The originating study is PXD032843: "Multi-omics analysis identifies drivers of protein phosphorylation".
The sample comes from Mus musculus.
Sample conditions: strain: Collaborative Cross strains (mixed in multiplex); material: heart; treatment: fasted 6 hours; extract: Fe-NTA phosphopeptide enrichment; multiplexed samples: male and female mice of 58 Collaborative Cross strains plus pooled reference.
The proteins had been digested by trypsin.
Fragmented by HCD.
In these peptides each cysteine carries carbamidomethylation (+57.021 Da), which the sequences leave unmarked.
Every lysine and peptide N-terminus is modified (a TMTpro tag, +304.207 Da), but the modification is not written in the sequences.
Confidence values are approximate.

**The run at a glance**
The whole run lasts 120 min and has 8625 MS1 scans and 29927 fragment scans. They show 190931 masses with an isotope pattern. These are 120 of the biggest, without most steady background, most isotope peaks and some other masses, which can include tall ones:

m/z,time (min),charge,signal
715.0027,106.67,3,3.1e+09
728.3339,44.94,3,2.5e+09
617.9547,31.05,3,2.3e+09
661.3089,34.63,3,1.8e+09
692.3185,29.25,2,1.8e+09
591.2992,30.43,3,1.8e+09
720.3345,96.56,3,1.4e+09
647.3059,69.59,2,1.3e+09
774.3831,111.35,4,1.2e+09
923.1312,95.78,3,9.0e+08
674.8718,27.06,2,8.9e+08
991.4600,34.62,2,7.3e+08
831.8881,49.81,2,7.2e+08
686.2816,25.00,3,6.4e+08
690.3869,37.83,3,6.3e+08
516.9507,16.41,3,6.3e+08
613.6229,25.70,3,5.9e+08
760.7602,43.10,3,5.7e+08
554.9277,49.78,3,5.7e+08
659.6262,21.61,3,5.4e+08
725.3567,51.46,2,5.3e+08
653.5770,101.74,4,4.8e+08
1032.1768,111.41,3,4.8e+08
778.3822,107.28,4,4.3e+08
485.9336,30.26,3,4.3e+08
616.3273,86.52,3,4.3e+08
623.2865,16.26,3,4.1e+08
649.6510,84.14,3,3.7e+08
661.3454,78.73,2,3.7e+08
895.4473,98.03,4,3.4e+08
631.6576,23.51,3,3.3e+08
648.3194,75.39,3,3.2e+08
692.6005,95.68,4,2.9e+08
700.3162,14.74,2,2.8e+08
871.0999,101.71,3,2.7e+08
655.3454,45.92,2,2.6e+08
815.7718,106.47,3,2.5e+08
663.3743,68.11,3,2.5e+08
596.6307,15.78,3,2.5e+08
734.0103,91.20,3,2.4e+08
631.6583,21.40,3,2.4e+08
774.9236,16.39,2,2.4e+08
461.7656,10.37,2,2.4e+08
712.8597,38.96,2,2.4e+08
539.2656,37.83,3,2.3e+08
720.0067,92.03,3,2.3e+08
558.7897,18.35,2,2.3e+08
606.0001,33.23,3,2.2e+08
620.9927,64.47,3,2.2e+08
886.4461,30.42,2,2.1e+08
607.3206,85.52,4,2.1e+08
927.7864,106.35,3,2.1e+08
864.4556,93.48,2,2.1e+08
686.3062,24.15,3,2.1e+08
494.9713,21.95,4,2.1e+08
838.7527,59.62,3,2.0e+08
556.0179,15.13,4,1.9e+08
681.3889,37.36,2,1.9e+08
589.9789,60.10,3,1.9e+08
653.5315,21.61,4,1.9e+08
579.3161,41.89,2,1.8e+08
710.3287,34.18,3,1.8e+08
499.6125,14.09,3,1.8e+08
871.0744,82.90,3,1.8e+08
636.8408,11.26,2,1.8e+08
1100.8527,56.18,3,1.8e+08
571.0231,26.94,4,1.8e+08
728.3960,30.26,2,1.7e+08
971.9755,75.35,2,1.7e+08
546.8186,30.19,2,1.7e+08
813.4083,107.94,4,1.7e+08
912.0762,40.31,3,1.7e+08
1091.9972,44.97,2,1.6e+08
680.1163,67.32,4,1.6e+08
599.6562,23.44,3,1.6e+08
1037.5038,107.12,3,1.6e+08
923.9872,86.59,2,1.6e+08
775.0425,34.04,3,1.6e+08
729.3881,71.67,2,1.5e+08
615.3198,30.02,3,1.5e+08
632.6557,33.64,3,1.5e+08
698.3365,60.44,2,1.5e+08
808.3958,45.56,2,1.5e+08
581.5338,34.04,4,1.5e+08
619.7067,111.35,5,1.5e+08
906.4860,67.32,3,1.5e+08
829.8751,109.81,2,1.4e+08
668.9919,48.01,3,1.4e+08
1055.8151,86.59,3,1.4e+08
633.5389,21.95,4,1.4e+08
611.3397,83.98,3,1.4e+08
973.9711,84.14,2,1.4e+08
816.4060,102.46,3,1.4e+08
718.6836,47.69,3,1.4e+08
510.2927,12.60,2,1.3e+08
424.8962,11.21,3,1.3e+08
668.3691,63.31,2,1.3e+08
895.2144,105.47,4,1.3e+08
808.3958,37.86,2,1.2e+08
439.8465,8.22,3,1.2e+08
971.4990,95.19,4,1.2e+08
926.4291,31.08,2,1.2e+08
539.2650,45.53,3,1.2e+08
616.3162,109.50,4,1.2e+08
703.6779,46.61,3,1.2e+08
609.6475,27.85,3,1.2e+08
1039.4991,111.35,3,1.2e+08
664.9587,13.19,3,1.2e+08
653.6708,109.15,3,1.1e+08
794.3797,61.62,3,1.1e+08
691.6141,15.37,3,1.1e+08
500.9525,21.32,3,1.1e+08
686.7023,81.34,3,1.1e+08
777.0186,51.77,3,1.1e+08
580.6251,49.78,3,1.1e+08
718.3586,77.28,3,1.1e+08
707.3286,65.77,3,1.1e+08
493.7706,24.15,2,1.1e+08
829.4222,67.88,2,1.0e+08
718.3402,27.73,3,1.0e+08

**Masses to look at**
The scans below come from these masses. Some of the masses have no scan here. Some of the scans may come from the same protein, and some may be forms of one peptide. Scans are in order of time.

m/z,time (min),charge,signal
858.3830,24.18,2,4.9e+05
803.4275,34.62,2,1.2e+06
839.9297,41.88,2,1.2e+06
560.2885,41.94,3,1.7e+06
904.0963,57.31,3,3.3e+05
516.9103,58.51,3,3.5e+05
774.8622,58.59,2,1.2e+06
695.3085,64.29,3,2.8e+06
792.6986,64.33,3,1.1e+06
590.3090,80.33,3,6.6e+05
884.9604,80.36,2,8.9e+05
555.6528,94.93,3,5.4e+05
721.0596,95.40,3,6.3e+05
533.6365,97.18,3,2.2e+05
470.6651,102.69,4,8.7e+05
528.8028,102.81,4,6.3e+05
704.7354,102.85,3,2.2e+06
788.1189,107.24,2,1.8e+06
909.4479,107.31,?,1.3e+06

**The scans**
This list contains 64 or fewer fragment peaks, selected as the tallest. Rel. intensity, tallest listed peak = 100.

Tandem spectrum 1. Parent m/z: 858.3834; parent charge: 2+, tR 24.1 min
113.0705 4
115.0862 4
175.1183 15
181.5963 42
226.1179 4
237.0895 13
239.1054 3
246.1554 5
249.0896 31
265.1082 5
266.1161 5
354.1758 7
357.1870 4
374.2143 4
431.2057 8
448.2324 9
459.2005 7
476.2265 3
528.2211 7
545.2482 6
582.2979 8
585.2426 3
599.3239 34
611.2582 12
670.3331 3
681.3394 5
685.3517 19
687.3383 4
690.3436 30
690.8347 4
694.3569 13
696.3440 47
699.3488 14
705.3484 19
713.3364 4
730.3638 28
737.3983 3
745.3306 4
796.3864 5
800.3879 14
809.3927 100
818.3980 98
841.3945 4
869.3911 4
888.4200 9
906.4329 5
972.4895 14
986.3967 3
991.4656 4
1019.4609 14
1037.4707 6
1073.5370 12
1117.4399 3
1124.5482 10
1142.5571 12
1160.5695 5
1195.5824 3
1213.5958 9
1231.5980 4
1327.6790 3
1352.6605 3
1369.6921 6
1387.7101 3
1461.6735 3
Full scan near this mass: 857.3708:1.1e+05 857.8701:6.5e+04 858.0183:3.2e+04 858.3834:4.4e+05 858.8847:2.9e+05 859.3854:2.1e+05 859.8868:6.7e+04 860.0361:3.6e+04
Leading candidate: none found

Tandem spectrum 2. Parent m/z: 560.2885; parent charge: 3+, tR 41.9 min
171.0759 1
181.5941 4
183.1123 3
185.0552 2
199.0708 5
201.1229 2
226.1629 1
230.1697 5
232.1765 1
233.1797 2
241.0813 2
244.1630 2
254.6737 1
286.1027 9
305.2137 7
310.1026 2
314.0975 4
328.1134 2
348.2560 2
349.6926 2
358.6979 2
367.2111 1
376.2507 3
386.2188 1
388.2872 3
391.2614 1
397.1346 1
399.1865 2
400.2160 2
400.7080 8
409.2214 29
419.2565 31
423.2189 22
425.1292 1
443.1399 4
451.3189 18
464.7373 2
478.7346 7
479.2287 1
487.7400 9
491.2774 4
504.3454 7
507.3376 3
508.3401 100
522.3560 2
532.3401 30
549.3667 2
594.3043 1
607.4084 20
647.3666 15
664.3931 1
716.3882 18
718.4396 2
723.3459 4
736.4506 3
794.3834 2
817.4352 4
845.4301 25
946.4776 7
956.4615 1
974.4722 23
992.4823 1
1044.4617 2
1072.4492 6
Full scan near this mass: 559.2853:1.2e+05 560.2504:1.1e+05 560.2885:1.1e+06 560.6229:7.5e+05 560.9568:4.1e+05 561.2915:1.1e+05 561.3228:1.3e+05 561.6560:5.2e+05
Leading candidate: NIDS(ph)EEVGK (99%)
From: Collagen alpha-3(VI) chain (Col6a3, E9PWQ3)
Marked peaks:
- y1, 451.3189
- y1²⁺, 226.1629
- y2, 508.3401
- y2²⁺, 254.6737
- y3, 607.4084
- y4, 736.4506
- b1, 419.2565
- b2, 532.3401
- b3, 647.3666
- b6, 1072.4492
- y4-H2O, 718.4396
- b4-H3PO4, 716.3882
- b5-H3PO4, 845.4301
- b6-H3PO4, 974.4722
- a1, 391.2614
- a2, 504.3454
- tag ion, 305.2137

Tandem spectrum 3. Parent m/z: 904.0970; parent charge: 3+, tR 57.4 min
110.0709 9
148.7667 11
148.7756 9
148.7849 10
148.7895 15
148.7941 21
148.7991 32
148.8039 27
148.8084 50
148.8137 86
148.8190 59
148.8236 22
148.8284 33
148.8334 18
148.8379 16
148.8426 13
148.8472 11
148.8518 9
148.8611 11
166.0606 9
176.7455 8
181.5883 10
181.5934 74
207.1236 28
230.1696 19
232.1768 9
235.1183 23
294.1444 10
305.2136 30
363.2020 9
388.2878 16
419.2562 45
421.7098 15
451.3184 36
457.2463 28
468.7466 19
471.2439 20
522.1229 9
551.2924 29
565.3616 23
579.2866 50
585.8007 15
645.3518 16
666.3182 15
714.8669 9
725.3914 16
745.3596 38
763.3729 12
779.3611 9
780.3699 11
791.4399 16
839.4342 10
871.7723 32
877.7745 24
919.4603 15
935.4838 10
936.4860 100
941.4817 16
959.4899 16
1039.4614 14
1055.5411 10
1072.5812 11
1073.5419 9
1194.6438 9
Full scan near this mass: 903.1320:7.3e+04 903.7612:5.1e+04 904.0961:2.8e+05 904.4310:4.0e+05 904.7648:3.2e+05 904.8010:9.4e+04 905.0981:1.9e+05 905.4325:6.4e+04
Leading candidate: NCPS(ph)PVLIDCPHPNCNK (99%)
From: Zinc finger protein 609 (Znf609, Q8BZ47)
Marked peaks:
- y1, 451.3184
- y2, 565.3616
- y3, 725.3914
- y3²⁺, 363.2020
- y4, 839.4342
- y5, 936.4860
- y5²⁺, 468.7466
- y6, 1073.5419
- y7²⁺, 585.8007
- b1, 419.2562
- b2, 579.2866
- b6, 1039.4614
- y5-NH3, 919.4603
- b4-H3PO4, 745.3596
- b6-H3PO4, 941.4817
- a2, 551.2924
- imm H, 110.0709
- tag ion, 305.2136

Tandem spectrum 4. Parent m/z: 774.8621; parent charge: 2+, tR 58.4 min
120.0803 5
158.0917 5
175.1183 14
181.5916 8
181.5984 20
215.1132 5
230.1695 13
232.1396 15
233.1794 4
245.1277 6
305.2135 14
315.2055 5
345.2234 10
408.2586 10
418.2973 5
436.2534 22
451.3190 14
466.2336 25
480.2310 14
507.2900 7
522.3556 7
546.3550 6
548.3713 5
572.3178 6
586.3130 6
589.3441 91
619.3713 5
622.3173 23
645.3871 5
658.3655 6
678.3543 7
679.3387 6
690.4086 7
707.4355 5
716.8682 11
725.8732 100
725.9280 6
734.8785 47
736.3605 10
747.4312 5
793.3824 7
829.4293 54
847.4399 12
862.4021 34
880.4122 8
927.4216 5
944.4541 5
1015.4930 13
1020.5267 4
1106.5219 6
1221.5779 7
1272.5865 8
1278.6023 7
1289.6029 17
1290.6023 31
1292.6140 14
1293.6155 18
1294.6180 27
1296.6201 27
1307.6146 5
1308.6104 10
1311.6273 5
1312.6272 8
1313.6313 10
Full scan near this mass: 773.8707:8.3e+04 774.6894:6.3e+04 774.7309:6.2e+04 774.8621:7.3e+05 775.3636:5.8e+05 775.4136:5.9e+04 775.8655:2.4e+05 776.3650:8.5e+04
Leading candidate: MADGGGS(ph)PFLGR (99%)
From: Vinexin (Sorbs3, Q9R1Z8)
Marked peaks:
- y1, 175.1183
- y2, 232.1396
- y3, 345.2234
- y5, 589.3441
- b1, 436.2534
- b2, 507.2900
- b3, 622.3173
- b4, 679.3387
- b5, 736.3605
- b6, 793.3824
- y1-NH3, 158.0917
- y2-NH3, 215.1132
- y5-NH3, 572.3178
- y6-H3PO4, 658.3655
- y9-H3PO4, 829.4293
- y10-H3PO4, 944.4541
- y11-H3PO4, 1015.4930
- b7-H3PO4, 862.4021
- b9-H3PO4, 1106.5219
- a1, 408.2586
- prec-H3PO4²⁺, 725.8732
- internal-PF, 245.1277
- imm F, 120.0803
- tag ion, 305.2135

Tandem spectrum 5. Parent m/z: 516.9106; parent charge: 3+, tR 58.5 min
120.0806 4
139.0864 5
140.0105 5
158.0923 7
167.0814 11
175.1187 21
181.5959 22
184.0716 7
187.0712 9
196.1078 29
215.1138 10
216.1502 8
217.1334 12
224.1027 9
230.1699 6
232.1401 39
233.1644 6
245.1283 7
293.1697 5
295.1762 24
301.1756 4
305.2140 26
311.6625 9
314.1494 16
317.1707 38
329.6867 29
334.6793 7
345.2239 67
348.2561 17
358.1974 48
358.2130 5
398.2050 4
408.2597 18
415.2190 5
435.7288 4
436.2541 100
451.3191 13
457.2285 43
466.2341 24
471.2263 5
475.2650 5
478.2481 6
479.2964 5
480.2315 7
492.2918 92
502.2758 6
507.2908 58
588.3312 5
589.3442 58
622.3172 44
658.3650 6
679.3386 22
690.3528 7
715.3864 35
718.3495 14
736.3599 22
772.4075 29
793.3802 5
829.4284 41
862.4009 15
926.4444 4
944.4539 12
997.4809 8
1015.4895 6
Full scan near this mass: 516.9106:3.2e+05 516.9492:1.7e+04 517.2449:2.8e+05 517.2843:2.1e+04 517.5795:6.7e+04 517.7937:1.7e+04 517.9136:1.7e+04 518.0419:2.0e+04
The same neutral mass as scan 4, in a different charge state and at about the same time. Recurring here: that scan's b3, b4, b5, b6, y1, y2, y3 and y5.
Leading candidate: MADGGGS(ph)PFLGR (99%)
From: Vinexin (Sorbs3, Q9R1Z8)
Marked peaks:
- y1, 175.1187
- y2, 232.1401
- y3, 345.2239
- y4, 492.2918
- y5, 589.3442
- y5²⁺, 295.1762
- b1, 436.2541
- b2, 507.2908
- b3, 622.3172
- b4, 679.3386
- b5, 736.3599
- b6, 793.3802
- y1-NH3, 158.0923
- y2-NH3, 215.1138
- y4-NH3, 475.2650
- y6-H3PO4, 658.3650
- y6-H3PO4²⁺, 329.6867
- y7-H3PO4, 715.3864
- y7-H3PO4²⁺, 358.1974
- y8-H3PO4, 772.4075
- y9-H3PO4, 829.4284
- y9-H3PO4²⁺, 415.2190
- y10-H3PO4, 944.4539
- y11-H3PO4, 1015.4895
- b5-H2O, 718.3495
- b7-H3PO4, 862.4009
- a1, 408.2597
- a2, 479.2964
- internal-AD, 187.0712
- internal-PF-CO, 217.1334
- internal-PF, 245.1283
- internal-PFL, 358.2130
- imm F, 120.0806
- tag ion, 305.2140

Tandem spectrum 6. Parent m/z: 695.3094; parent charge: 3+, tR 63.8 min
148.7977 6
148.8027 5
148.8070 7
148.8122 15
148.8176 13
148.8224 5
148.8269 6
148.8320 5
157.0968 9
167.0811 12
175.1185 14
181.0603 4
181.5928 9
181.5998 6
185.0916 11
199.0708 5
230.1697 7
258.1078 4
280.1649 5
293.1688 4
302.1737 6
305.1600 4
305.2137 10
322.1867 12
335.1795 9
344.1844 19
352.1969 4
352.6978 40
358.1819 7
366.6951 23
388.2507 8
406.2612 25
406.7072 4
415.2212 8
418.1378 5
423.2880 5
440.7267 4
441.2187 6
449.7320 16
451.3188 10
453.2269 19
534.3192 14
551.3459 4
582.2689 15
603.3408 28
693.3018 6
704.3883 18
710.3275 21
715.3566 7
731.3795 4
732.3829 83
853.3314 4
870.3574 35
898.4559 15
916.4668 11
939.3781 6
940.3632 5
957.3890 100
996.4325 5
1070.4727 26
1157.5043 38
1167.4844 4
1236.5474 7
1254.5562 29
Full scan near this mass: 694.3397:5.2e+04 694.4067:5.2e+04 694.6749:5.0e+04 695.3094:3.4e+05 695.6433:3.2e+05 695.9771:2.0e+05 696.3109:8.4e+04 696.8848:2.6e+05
Leading candidate: TQS(ph)EPSLSCQEMFR (99%)
From: Cordon-bleu WH2 repeat (Cobl, F6RR81)
Marked peaks:
- y1, 175.1185
- y2, 322.1867
- y3, 453.2269
- y4, 582.2689
- y5, 710.3275
- y6, 870.3574
- y7, 957.3890
- y8, 1070.4727
- y9, 1157.5043
- y10, 1254.5562
- b1, 406.2612
- b2, 534.3192
- y2-NH3, 305.1600
- y5-NH3, 693.3018
- y6-NH3, 853.3314
- y7-H2O, 939.3781
- y7-NH3, 940.3632
- y10-H2O, 1236.5474
- b3-H3PO4, 603.3408
- b4-H3PO4, 732.3829
- b6-H3PO4, 916.4668
- b6-H2O, 996.4325
- internal-PS-CO, 157.0968
- internal-PS-H2O, 167.0811
- internal-PS, 185.0916
- internal-QE, 258.1078
- internal-CQE, 418.1378
- tag ion, 305.2137

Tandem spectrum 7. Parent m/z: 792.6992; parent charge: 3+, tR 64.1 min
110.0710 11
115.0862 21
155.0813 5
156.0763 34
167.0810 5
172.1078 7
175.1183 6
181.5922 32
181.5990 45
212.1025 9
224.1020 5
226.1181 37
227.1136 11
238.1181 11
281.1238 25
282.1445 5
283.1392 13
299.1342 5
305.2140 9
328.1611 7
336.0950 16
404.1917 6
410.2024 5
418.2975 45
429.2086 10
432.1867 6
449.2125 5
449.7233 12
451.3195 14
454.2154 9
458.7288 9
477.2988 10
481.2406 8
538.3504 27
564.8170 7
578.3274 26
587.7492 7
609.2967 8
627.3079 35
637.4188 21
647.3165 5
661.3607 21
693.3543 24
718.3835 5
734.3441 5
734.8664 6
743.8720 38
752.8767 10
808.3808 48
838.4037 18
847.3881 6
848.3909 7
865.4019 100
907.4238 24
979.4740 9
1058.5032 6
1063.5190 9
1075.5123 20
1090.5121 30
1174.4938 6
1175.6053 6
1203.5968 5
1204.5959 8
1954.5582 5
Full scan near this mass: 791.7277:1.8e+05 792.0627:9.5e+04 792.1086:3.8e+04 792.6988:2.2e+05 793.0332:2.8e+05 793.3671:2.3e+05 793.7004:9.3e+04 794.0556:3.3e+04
Leading candidate: LCDDGPQLPAS(ph)PNPTTTAH (99%)
From: Vinexin (Sorbs3, Q9R1Z8)
Marked peaks:
- y1, 156.0763
- y2, 227.1136
- y3, 328.1611
- y4, 429.2086
- y6, 627.3079
- y8, 838.4037
- b1, 418.2975
- b2, 578.3274
- b3, 693.3543
- b4, 808.3808
- b5, 865.4019
- b7, 1090.5121
- b8, 1203.5968
- y6-H2O, 609.2967
- y9-H3PO4, 907.4238
- y9-H3PO4²⁺, 454.2154
- y11-H3PO4, 1075.5123
- b5-H2O, 847.3881
- a8, 1175.6053
- internal-GP, 155.0813
- internal-PN, 212.1025
- internal-PQ, 226.1181
- internal-GPQ, 283.1392
- internal-PAS(ph), 336.0950
- internal-PNPT, 410.2024
- imm H, 110.0710
- tag ion, 305.2140

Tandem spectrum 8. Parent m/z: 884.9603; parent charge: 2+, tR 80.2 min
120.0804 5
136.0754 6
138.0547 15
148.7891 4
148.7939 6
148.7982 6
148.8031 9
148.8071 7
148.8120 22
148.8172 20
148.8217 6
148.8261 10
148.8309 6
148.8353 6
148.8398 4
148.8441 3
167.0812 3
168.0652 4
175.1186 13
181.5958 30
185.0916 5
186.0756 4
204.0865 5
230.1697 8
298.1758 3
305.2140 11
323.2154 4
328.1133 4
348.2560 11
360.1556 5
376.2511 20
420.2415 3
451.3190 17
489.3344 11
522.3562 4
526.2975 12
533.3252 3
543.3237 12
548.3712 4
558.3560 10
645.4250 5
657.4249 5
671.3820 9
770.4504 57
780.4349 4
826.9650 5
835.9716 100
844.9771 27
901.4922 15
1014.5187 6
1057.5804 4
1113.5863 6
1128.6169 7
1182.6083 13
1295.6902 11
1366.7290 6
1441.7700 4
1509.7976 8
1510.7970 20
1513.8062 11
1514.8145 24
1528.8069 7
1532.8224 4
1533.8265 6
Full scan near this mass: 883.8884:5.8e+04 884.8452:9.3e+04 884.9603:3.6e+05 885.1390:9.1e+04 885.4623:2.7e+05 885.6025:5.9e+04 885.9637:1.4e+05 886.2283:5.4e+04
Leading candidate: ALS(ph)VEDVGAPSLAR (99%)
From: cDNA sequence BC034090 (BC034090, A0A087WP46)
Marked peaks:
- y1, 175.1186
- y5, 543.3237
- y7, 671.3820
- y8, 770.4504
- y10, 1014.5187
- y11, 1113.5863
- b1, 376.2511
- b2, 489.3344
- y5-NH3, 526.2975
- y12-H3PO4, 1182.6083
- y13-H3PO4, 1295.6902
- b3-H3PO4, 558.3560
- b4-H3PO4, 657.4249
- b6-H3PO4, 901.4922
- b8-H3PO4, 1057.5804
- b9-H3PO4, 1128.6169
- a1, 348.2560
- prec-H3PO4²⁺, 835.9716
- internal-PS-H2O, 167.0812
- internal-PS, 185.0916
- internal-PSL, 298.1758
- tag ion, 305.2140

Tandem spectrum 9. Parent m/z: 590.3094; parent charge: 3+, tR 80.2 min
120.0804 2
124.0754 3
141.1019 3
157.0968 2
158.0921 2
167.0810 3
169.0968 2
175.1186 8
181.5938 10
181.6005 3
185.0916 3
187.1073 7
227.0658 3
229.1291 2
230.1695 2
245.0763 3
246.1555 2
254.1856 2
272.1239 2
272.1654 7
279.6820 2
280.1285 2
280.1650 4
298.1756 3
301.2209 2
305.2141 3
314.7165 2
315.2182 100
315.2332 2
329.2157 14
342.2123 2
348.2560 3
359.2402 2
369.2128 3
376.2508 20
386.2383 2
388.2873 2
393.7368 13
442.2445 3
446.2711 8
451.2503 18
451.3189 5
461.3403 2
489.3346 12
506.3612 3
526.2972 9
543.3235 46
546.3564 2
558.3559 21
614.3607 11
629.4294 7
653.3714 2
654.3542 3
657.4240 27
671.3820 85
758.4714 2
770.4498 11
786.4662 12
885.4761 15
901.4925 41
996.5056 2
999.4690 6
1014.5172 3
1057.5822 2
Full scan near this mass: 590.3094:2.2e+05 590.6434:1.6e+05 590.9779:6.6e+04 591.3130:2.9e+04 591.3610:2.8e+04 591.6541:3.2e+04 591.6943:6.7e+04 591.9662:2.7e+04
Same neutral mass as scan 8, at another charge and at about the same time. Shared peaks include that scan's b1, b2, y1, y5, y7, y8 and y10.
Leading candidate: ALS(ph)VEDVGAPSLAR (99%)
From: cDNA sequence BC034090 (BC034090, A0A087WP46)
Marked peaks:
- y1, 175.1186
- y2, 246.1555
- y3, 359.2402
- y4, 446.2711
- y5, 543.3235
- y5²⁺, 272.1654
- y6, 614.3607
- y7, 671.3820
- y8, 770.4498
- y9, 885.4761
- y10, 1014.5172
- b1, 376.2508
- b2, 489.3346
- b6, 999.4690
- y1-NH3, 158.0921
- y2-NH3, 229.1291
- y3-NH3, 342.2123
- y5-NH3, 526.2972
- y7-H2O, 653.3714
- y7-NH3, 654.3542
- y10-H2O, 996.5056
- b3-H3PO4, 558.3559
- b4-H3PO4, 657.4240
- b5-H3PO4, 786.4662
- b6-H3PO4, 901.4925
- b8-H3PO4, 1057.5822
- a1, 348.2560
- a2, 461.3403
- internal-AP-CO, 141.1019
- internal-VG, 157.0968
- internal-PS-H2O, 167.0810
- internal-AP, 169.0968
- internal-PS, 185.0916
- internal-ED-H2O, 227.0658
- internal-ED, 245.0763
- internal-DVG, 272.1239
- internal-PSL-H2O, 280.1650
- internal-PSL, 298.1756
- internal-APSL, 369.2128
- tag ion, 305.2141

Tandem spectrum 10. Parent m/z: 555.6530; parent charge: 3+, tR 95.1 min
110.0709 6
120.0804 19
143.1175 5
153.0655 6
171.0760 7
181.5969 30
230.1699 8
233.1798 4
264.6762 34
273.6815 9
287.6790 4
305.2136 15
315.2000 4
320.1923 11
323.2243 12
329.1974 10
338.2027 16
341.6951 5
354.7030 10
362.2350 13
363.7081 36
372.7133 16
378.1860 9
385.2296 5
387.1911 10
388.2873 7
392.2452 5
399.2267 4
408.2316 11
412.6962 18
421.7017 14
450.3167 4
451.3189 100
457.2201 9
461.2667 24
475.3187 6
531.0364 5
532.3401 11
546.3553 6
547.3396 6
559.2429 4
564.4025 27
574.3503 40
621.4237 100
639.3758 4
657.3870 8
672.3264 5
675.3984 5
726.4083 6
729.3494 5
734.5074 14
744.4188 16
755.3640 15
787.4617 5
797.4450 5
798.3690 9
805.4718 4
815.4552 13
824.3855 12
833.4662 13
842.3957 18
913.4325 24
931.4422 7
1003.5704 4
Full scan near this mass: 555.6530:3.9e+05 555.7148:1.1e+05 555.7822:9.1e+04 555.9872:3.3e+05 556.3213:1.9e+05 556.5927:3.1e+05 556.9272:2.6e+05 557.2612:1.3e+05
Leading candidate: SS(ph)ITSALGLK (95%)
From: cDNA sequence BC034090 (BC034090, A0A087WP46)
Marked peaks:
- y1, 451.3189
- y2, 564.4025
- y3, 621.4237
- y4, 734.5074
- b1, 392.2452
- b2, 559.2429
- b3, 672.3264
- b6, 931.4422
- b2-H3PO4, 461.2667
- b3-H3PO4, 574.3503
- b4-H3PO4, 675.3984
- b4-H2O, 755.3640
- b5-H2O, 842.3957
- b6-H3PO4, 833.4662
- b6-H2O, 913.4325
- b8-H3PO4, 1003.5704
- tag ion, 305.2136

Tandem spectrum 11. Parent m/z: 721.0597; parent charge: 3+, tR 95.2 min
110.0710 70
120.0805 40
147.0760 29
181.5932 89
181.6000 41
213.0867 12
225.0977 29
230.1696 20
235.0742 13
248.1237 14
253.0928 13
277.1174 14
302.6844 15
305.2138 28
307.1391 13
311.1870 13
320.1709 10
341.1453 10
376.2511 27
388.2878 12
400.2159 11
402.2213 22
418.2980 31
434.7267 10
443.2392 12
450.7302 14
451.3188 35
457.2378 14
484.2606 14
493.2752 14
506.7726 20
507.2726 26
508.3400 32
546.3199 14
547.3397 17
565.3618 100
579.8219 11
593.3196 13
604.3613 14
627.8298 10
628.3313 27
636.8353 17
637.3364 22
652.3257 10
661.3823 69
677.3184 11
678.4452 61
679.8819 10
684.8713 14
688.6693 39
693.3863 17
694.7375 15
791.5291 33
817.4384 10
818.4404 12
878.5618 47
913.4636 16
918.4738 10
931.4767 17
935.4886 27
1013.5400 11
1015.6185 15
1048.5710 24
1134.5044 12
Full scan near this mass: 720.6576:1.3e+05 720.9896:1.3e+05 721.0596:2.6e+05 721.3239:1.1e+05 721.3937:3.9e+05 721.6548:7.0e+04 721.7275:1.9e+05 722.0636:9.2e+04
Leading candidate: ATS(ph)FQNLHSLLGGK (75%); AT(ph)SFQNLHSLLGGK (25%)
From: cDNA sequence BC034090 (BC034090, A0A087WP46)
Marked peaks for the leading candidate:
- y1, 451.3188
- y2, 508.3400
- y3, 565.3618
- y4, 678.4452
- y5, 791.5291
- y6, 878.5618
- y7, 1015.6185
- b1, 376.2511
- b3-H3PO4, 546.3199
- b4-H3PO4, 693.3863
- b6-H3PO4, 935.4886
- b7-H3PO4, 1048.5710
- b8-H3PO4²⁺, 593.3196
- b9-H3PO4²⁺, 636.8353
- imm H, 110.0710
- imm F, 120.0805
- tag ion, 305.2138
- b9-H3PO4²⁺ M+1, 637.3364

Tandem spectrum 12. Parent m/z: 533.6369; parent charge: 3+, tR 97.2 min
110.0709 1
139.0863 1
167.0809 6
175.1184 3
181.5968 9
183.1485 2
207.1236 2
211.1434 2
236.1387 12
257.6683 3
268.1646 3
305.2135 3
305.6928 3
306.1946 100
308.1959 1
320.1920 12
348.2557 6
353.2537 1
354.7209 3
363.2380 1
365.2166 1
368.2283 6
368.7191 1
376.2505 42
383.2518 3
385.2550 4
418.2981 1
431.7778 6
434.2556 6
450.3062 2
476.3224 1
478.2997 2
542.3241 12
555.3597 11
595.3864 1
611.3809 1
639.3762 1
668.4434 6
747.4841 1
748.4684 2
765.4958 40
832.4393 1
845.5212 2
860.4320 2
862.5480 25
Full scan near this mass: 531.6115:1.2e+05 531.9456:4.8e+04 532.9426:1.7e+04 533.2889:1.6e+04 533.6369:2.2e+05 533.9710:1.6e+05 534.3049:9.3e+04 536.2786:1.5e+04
Leading candidate: APS(ph)PPPLGLPLR (99%)
From: Protein Shroom2 (Shroom2, A2ALU4)
Marked peaks:
- y1, 175.1184
- y3, 385.2550
- y5, 555.3597
- y6, 668.4434
- y7, 765.4958
- y7²⁺, 383.2518
- y8, 862.5480
- y8²⁺, 431.7778
- b1, 376.2505
- y3-NH3, 368.2283
- y7-NH3, 748.4684
- y8-NH3, 845.5212
- b3-H3PO4, 542.3241
- b4-H3PO4, 639.3762
- a1, 348.2557
- internal-PL-CO, 183.1485
- internal-PL, 211.1434
- internal-PLG, 268.1646
- internal-PPL, 308.1959
- internal-PPLG, 365.2166
- internal-PPLGL, 478.2997
- tag ion, 305.2135

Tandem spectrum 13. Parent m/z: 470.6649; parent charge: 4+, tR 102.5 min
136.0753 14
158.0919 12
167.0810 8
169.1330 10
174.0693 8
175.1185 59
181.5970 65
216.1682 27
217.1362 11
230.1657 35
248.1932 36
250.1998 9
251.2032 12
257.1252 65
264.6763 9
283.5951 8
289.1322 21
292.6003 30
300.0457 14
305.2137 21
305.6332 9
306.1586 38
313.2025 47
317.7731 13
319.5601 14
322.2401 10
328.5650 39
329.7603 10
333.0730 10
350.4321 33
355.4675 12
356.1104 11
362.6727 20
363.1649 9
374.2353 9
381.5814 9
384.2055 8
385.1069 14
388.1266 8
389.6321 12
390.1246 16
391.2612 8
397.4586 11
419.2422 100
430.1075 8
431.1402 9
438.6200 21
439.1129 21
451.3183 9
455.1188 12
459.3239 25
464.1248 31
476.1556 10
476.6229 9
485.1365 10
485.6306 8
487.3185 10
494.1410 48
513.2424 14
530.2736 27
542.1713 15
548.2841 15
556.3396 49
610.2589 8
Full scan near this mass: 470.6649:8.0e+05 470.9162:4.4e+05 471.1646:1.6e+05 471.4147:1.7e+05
Leading candidate: none found

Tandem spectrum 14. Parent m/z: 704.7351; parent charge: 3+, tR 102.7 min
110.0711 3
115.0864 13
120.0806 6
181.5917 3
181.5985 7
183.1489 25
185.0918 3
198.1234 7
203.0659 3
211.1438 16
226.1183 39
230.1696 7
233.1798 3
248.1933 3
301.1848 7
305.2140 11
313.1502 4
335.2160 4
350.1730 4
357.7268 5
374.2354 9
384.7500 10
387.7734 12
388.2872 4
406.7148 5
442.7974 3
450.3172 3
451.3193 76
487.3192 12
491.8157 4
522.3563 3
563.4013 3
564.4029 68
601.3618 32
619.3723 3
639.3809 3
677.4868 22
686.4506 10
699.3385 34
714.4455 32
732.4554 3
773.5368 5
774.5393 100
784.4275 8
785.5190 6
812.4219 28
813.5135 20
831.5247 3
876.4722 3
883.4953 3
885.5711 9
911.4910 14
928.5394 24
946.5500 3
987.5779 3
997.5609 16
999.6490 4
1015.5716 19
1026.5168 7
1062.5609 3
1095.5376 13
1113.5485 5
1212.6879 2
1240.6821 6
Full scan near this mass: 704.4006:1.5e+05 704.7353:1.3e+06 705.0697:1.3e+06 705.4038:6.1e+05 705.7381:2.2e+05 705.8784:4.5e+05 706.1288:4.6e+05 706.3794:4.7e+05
Leading candidate: S(ph)LNLVDSPQPLLK (99%)
From: Phosphorylase b kinase regulatory subunit alpha, liver isoform (Phka2, Q8BWJ3)
Marked peaks:
- y1, 451.3193
- y2, 564.4029
- y3, 677.4868
- y4, 774.5393
- y4²⁺, 387.7734
- y6, 999.6490
- y8²⁺, 601.3618
- b3, 699.3385
- b4, 812.4219
- b5, 911.4910
- b6, 1026.5168
- b7, 1113.5485
- y5-NH3, 885.5711
- y6-NH3²⁺, 491.8157
- b2-H3PO4, 487.3192
- b4-H3PO4, 714.4455
- b5-H3PO4, 813.5135
- b6-H3PO4, 928.5394
- b7-H3PO4, 1015.5716
- b7-H2O, 1095.5376
- b9-H3PO4, 1240.6821
- a4, 784.4275
- a5, 883.4953
- internal-PL-CO, 183.1489
- internal-SP, 185.0918
- internal-PQ-CO, 198.1234
- internal-DS, 203.0659
- internal-PL, 211.1438
- internal-PQ, 226.1183
- internal-SPQ, 313.1502
- tag ion, 305.2140

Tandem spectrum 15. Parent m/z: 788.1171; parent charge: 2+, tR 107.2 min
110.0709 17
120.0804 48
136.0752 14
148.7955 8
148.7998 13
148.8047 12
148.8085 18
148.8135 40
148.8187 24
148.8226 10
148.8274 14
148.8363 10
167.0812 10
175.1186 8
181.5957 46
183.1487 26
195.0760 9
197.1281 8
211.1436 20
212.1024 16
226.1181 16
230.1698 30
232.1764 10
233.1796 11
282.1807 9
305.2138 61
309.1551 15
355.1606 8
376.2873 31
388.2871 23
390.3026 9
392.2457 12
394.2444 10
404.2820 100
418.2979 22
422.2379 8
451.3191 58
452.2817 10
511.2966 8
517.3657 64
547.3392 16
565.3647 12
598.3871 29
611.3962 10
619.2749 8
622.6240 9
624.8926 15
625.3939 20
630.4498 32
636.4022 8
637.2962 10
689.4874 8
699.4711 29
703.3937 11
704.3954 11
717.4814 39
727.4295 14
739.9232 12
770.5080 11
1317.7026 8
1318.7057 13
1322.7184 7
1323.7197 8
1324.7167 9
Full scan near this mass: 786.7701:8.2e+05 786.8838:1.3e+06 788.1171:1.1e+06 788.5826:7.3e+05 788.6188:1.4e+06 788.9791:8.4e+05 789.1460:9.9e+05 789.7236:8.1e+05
Leading candidate: unidentified

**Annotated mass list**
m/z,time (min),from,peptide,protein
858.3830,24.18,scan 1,unassigned,-
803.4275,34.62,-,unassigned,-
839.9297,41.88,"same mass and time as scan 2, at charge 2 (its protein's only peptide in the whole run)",NIDS(ph)EEVGK,Col6a3 (rests on one peptide)
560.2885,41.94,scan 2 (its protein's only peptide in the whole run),NIDS(ph)EEVGK,Col6a3 (rests on one peptide)
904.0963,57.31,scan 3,NCPS(ph)PVLIDCPHPNCNK,Znf609
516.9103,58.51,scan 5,MADGGGS(ph)PFLGR,Sorbs3
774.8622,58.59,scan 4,MADGGGS(ph)PFLGR,Sorbs3
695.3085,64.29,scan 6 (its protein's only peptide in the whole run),TQS(ph)EPSLSCQEMFR,Cobl (rests on one peptide)
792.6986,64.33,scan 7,LCDDGPQLPAS(ph)PNPTTTAH,Sorbs3
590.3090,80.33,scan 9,ALS(ph)VEDVGAPSLAR,cDNA sequence BC034090 (A0A087WP46)
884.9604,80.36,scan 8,ALS(ph)VEDVGAPSLAR,cDNA sequence BC034090 (A0A087WP46)
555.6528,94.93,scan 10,SS(ph)ITSALGLK,cDNA sequence BC034090 (A0A087WP46)
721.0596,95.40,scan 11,ATS(ph)FQNLHSLLGGK (site uncertain),cDNA sequence BC034090 (A0A087WP46)
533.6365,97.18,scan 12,APS(ph)PPPLGLPLR,Shroom2
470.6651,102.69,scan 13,unassigned,-
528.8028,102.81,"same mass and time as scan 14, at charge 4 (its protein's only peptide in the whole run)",S(ph)LNLVDSPQPLLK,Phka2 (rests on one peptide)
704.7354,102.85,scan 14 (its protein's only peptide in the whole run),S(ph)LNLVDSPQPLLK,Phka2 (rests on one peptide)
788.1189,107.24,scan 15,unassigned,-
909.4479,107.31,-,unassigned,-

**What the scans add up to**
- Scans 4, 5 and 7: 2 peptides of Vinexin (Sorbs3, Q9R1Z8). These scans cover residues 406-417 and 584-602 of its 733 residues.
- Scans 8, 9, 10 and 11: 3 peptides of cDNA sequence BC034090 (BC034090, A0A087WP46). These scans cover residues 975-984, 1044-1057 and 1086-1099 of its 1202 residues.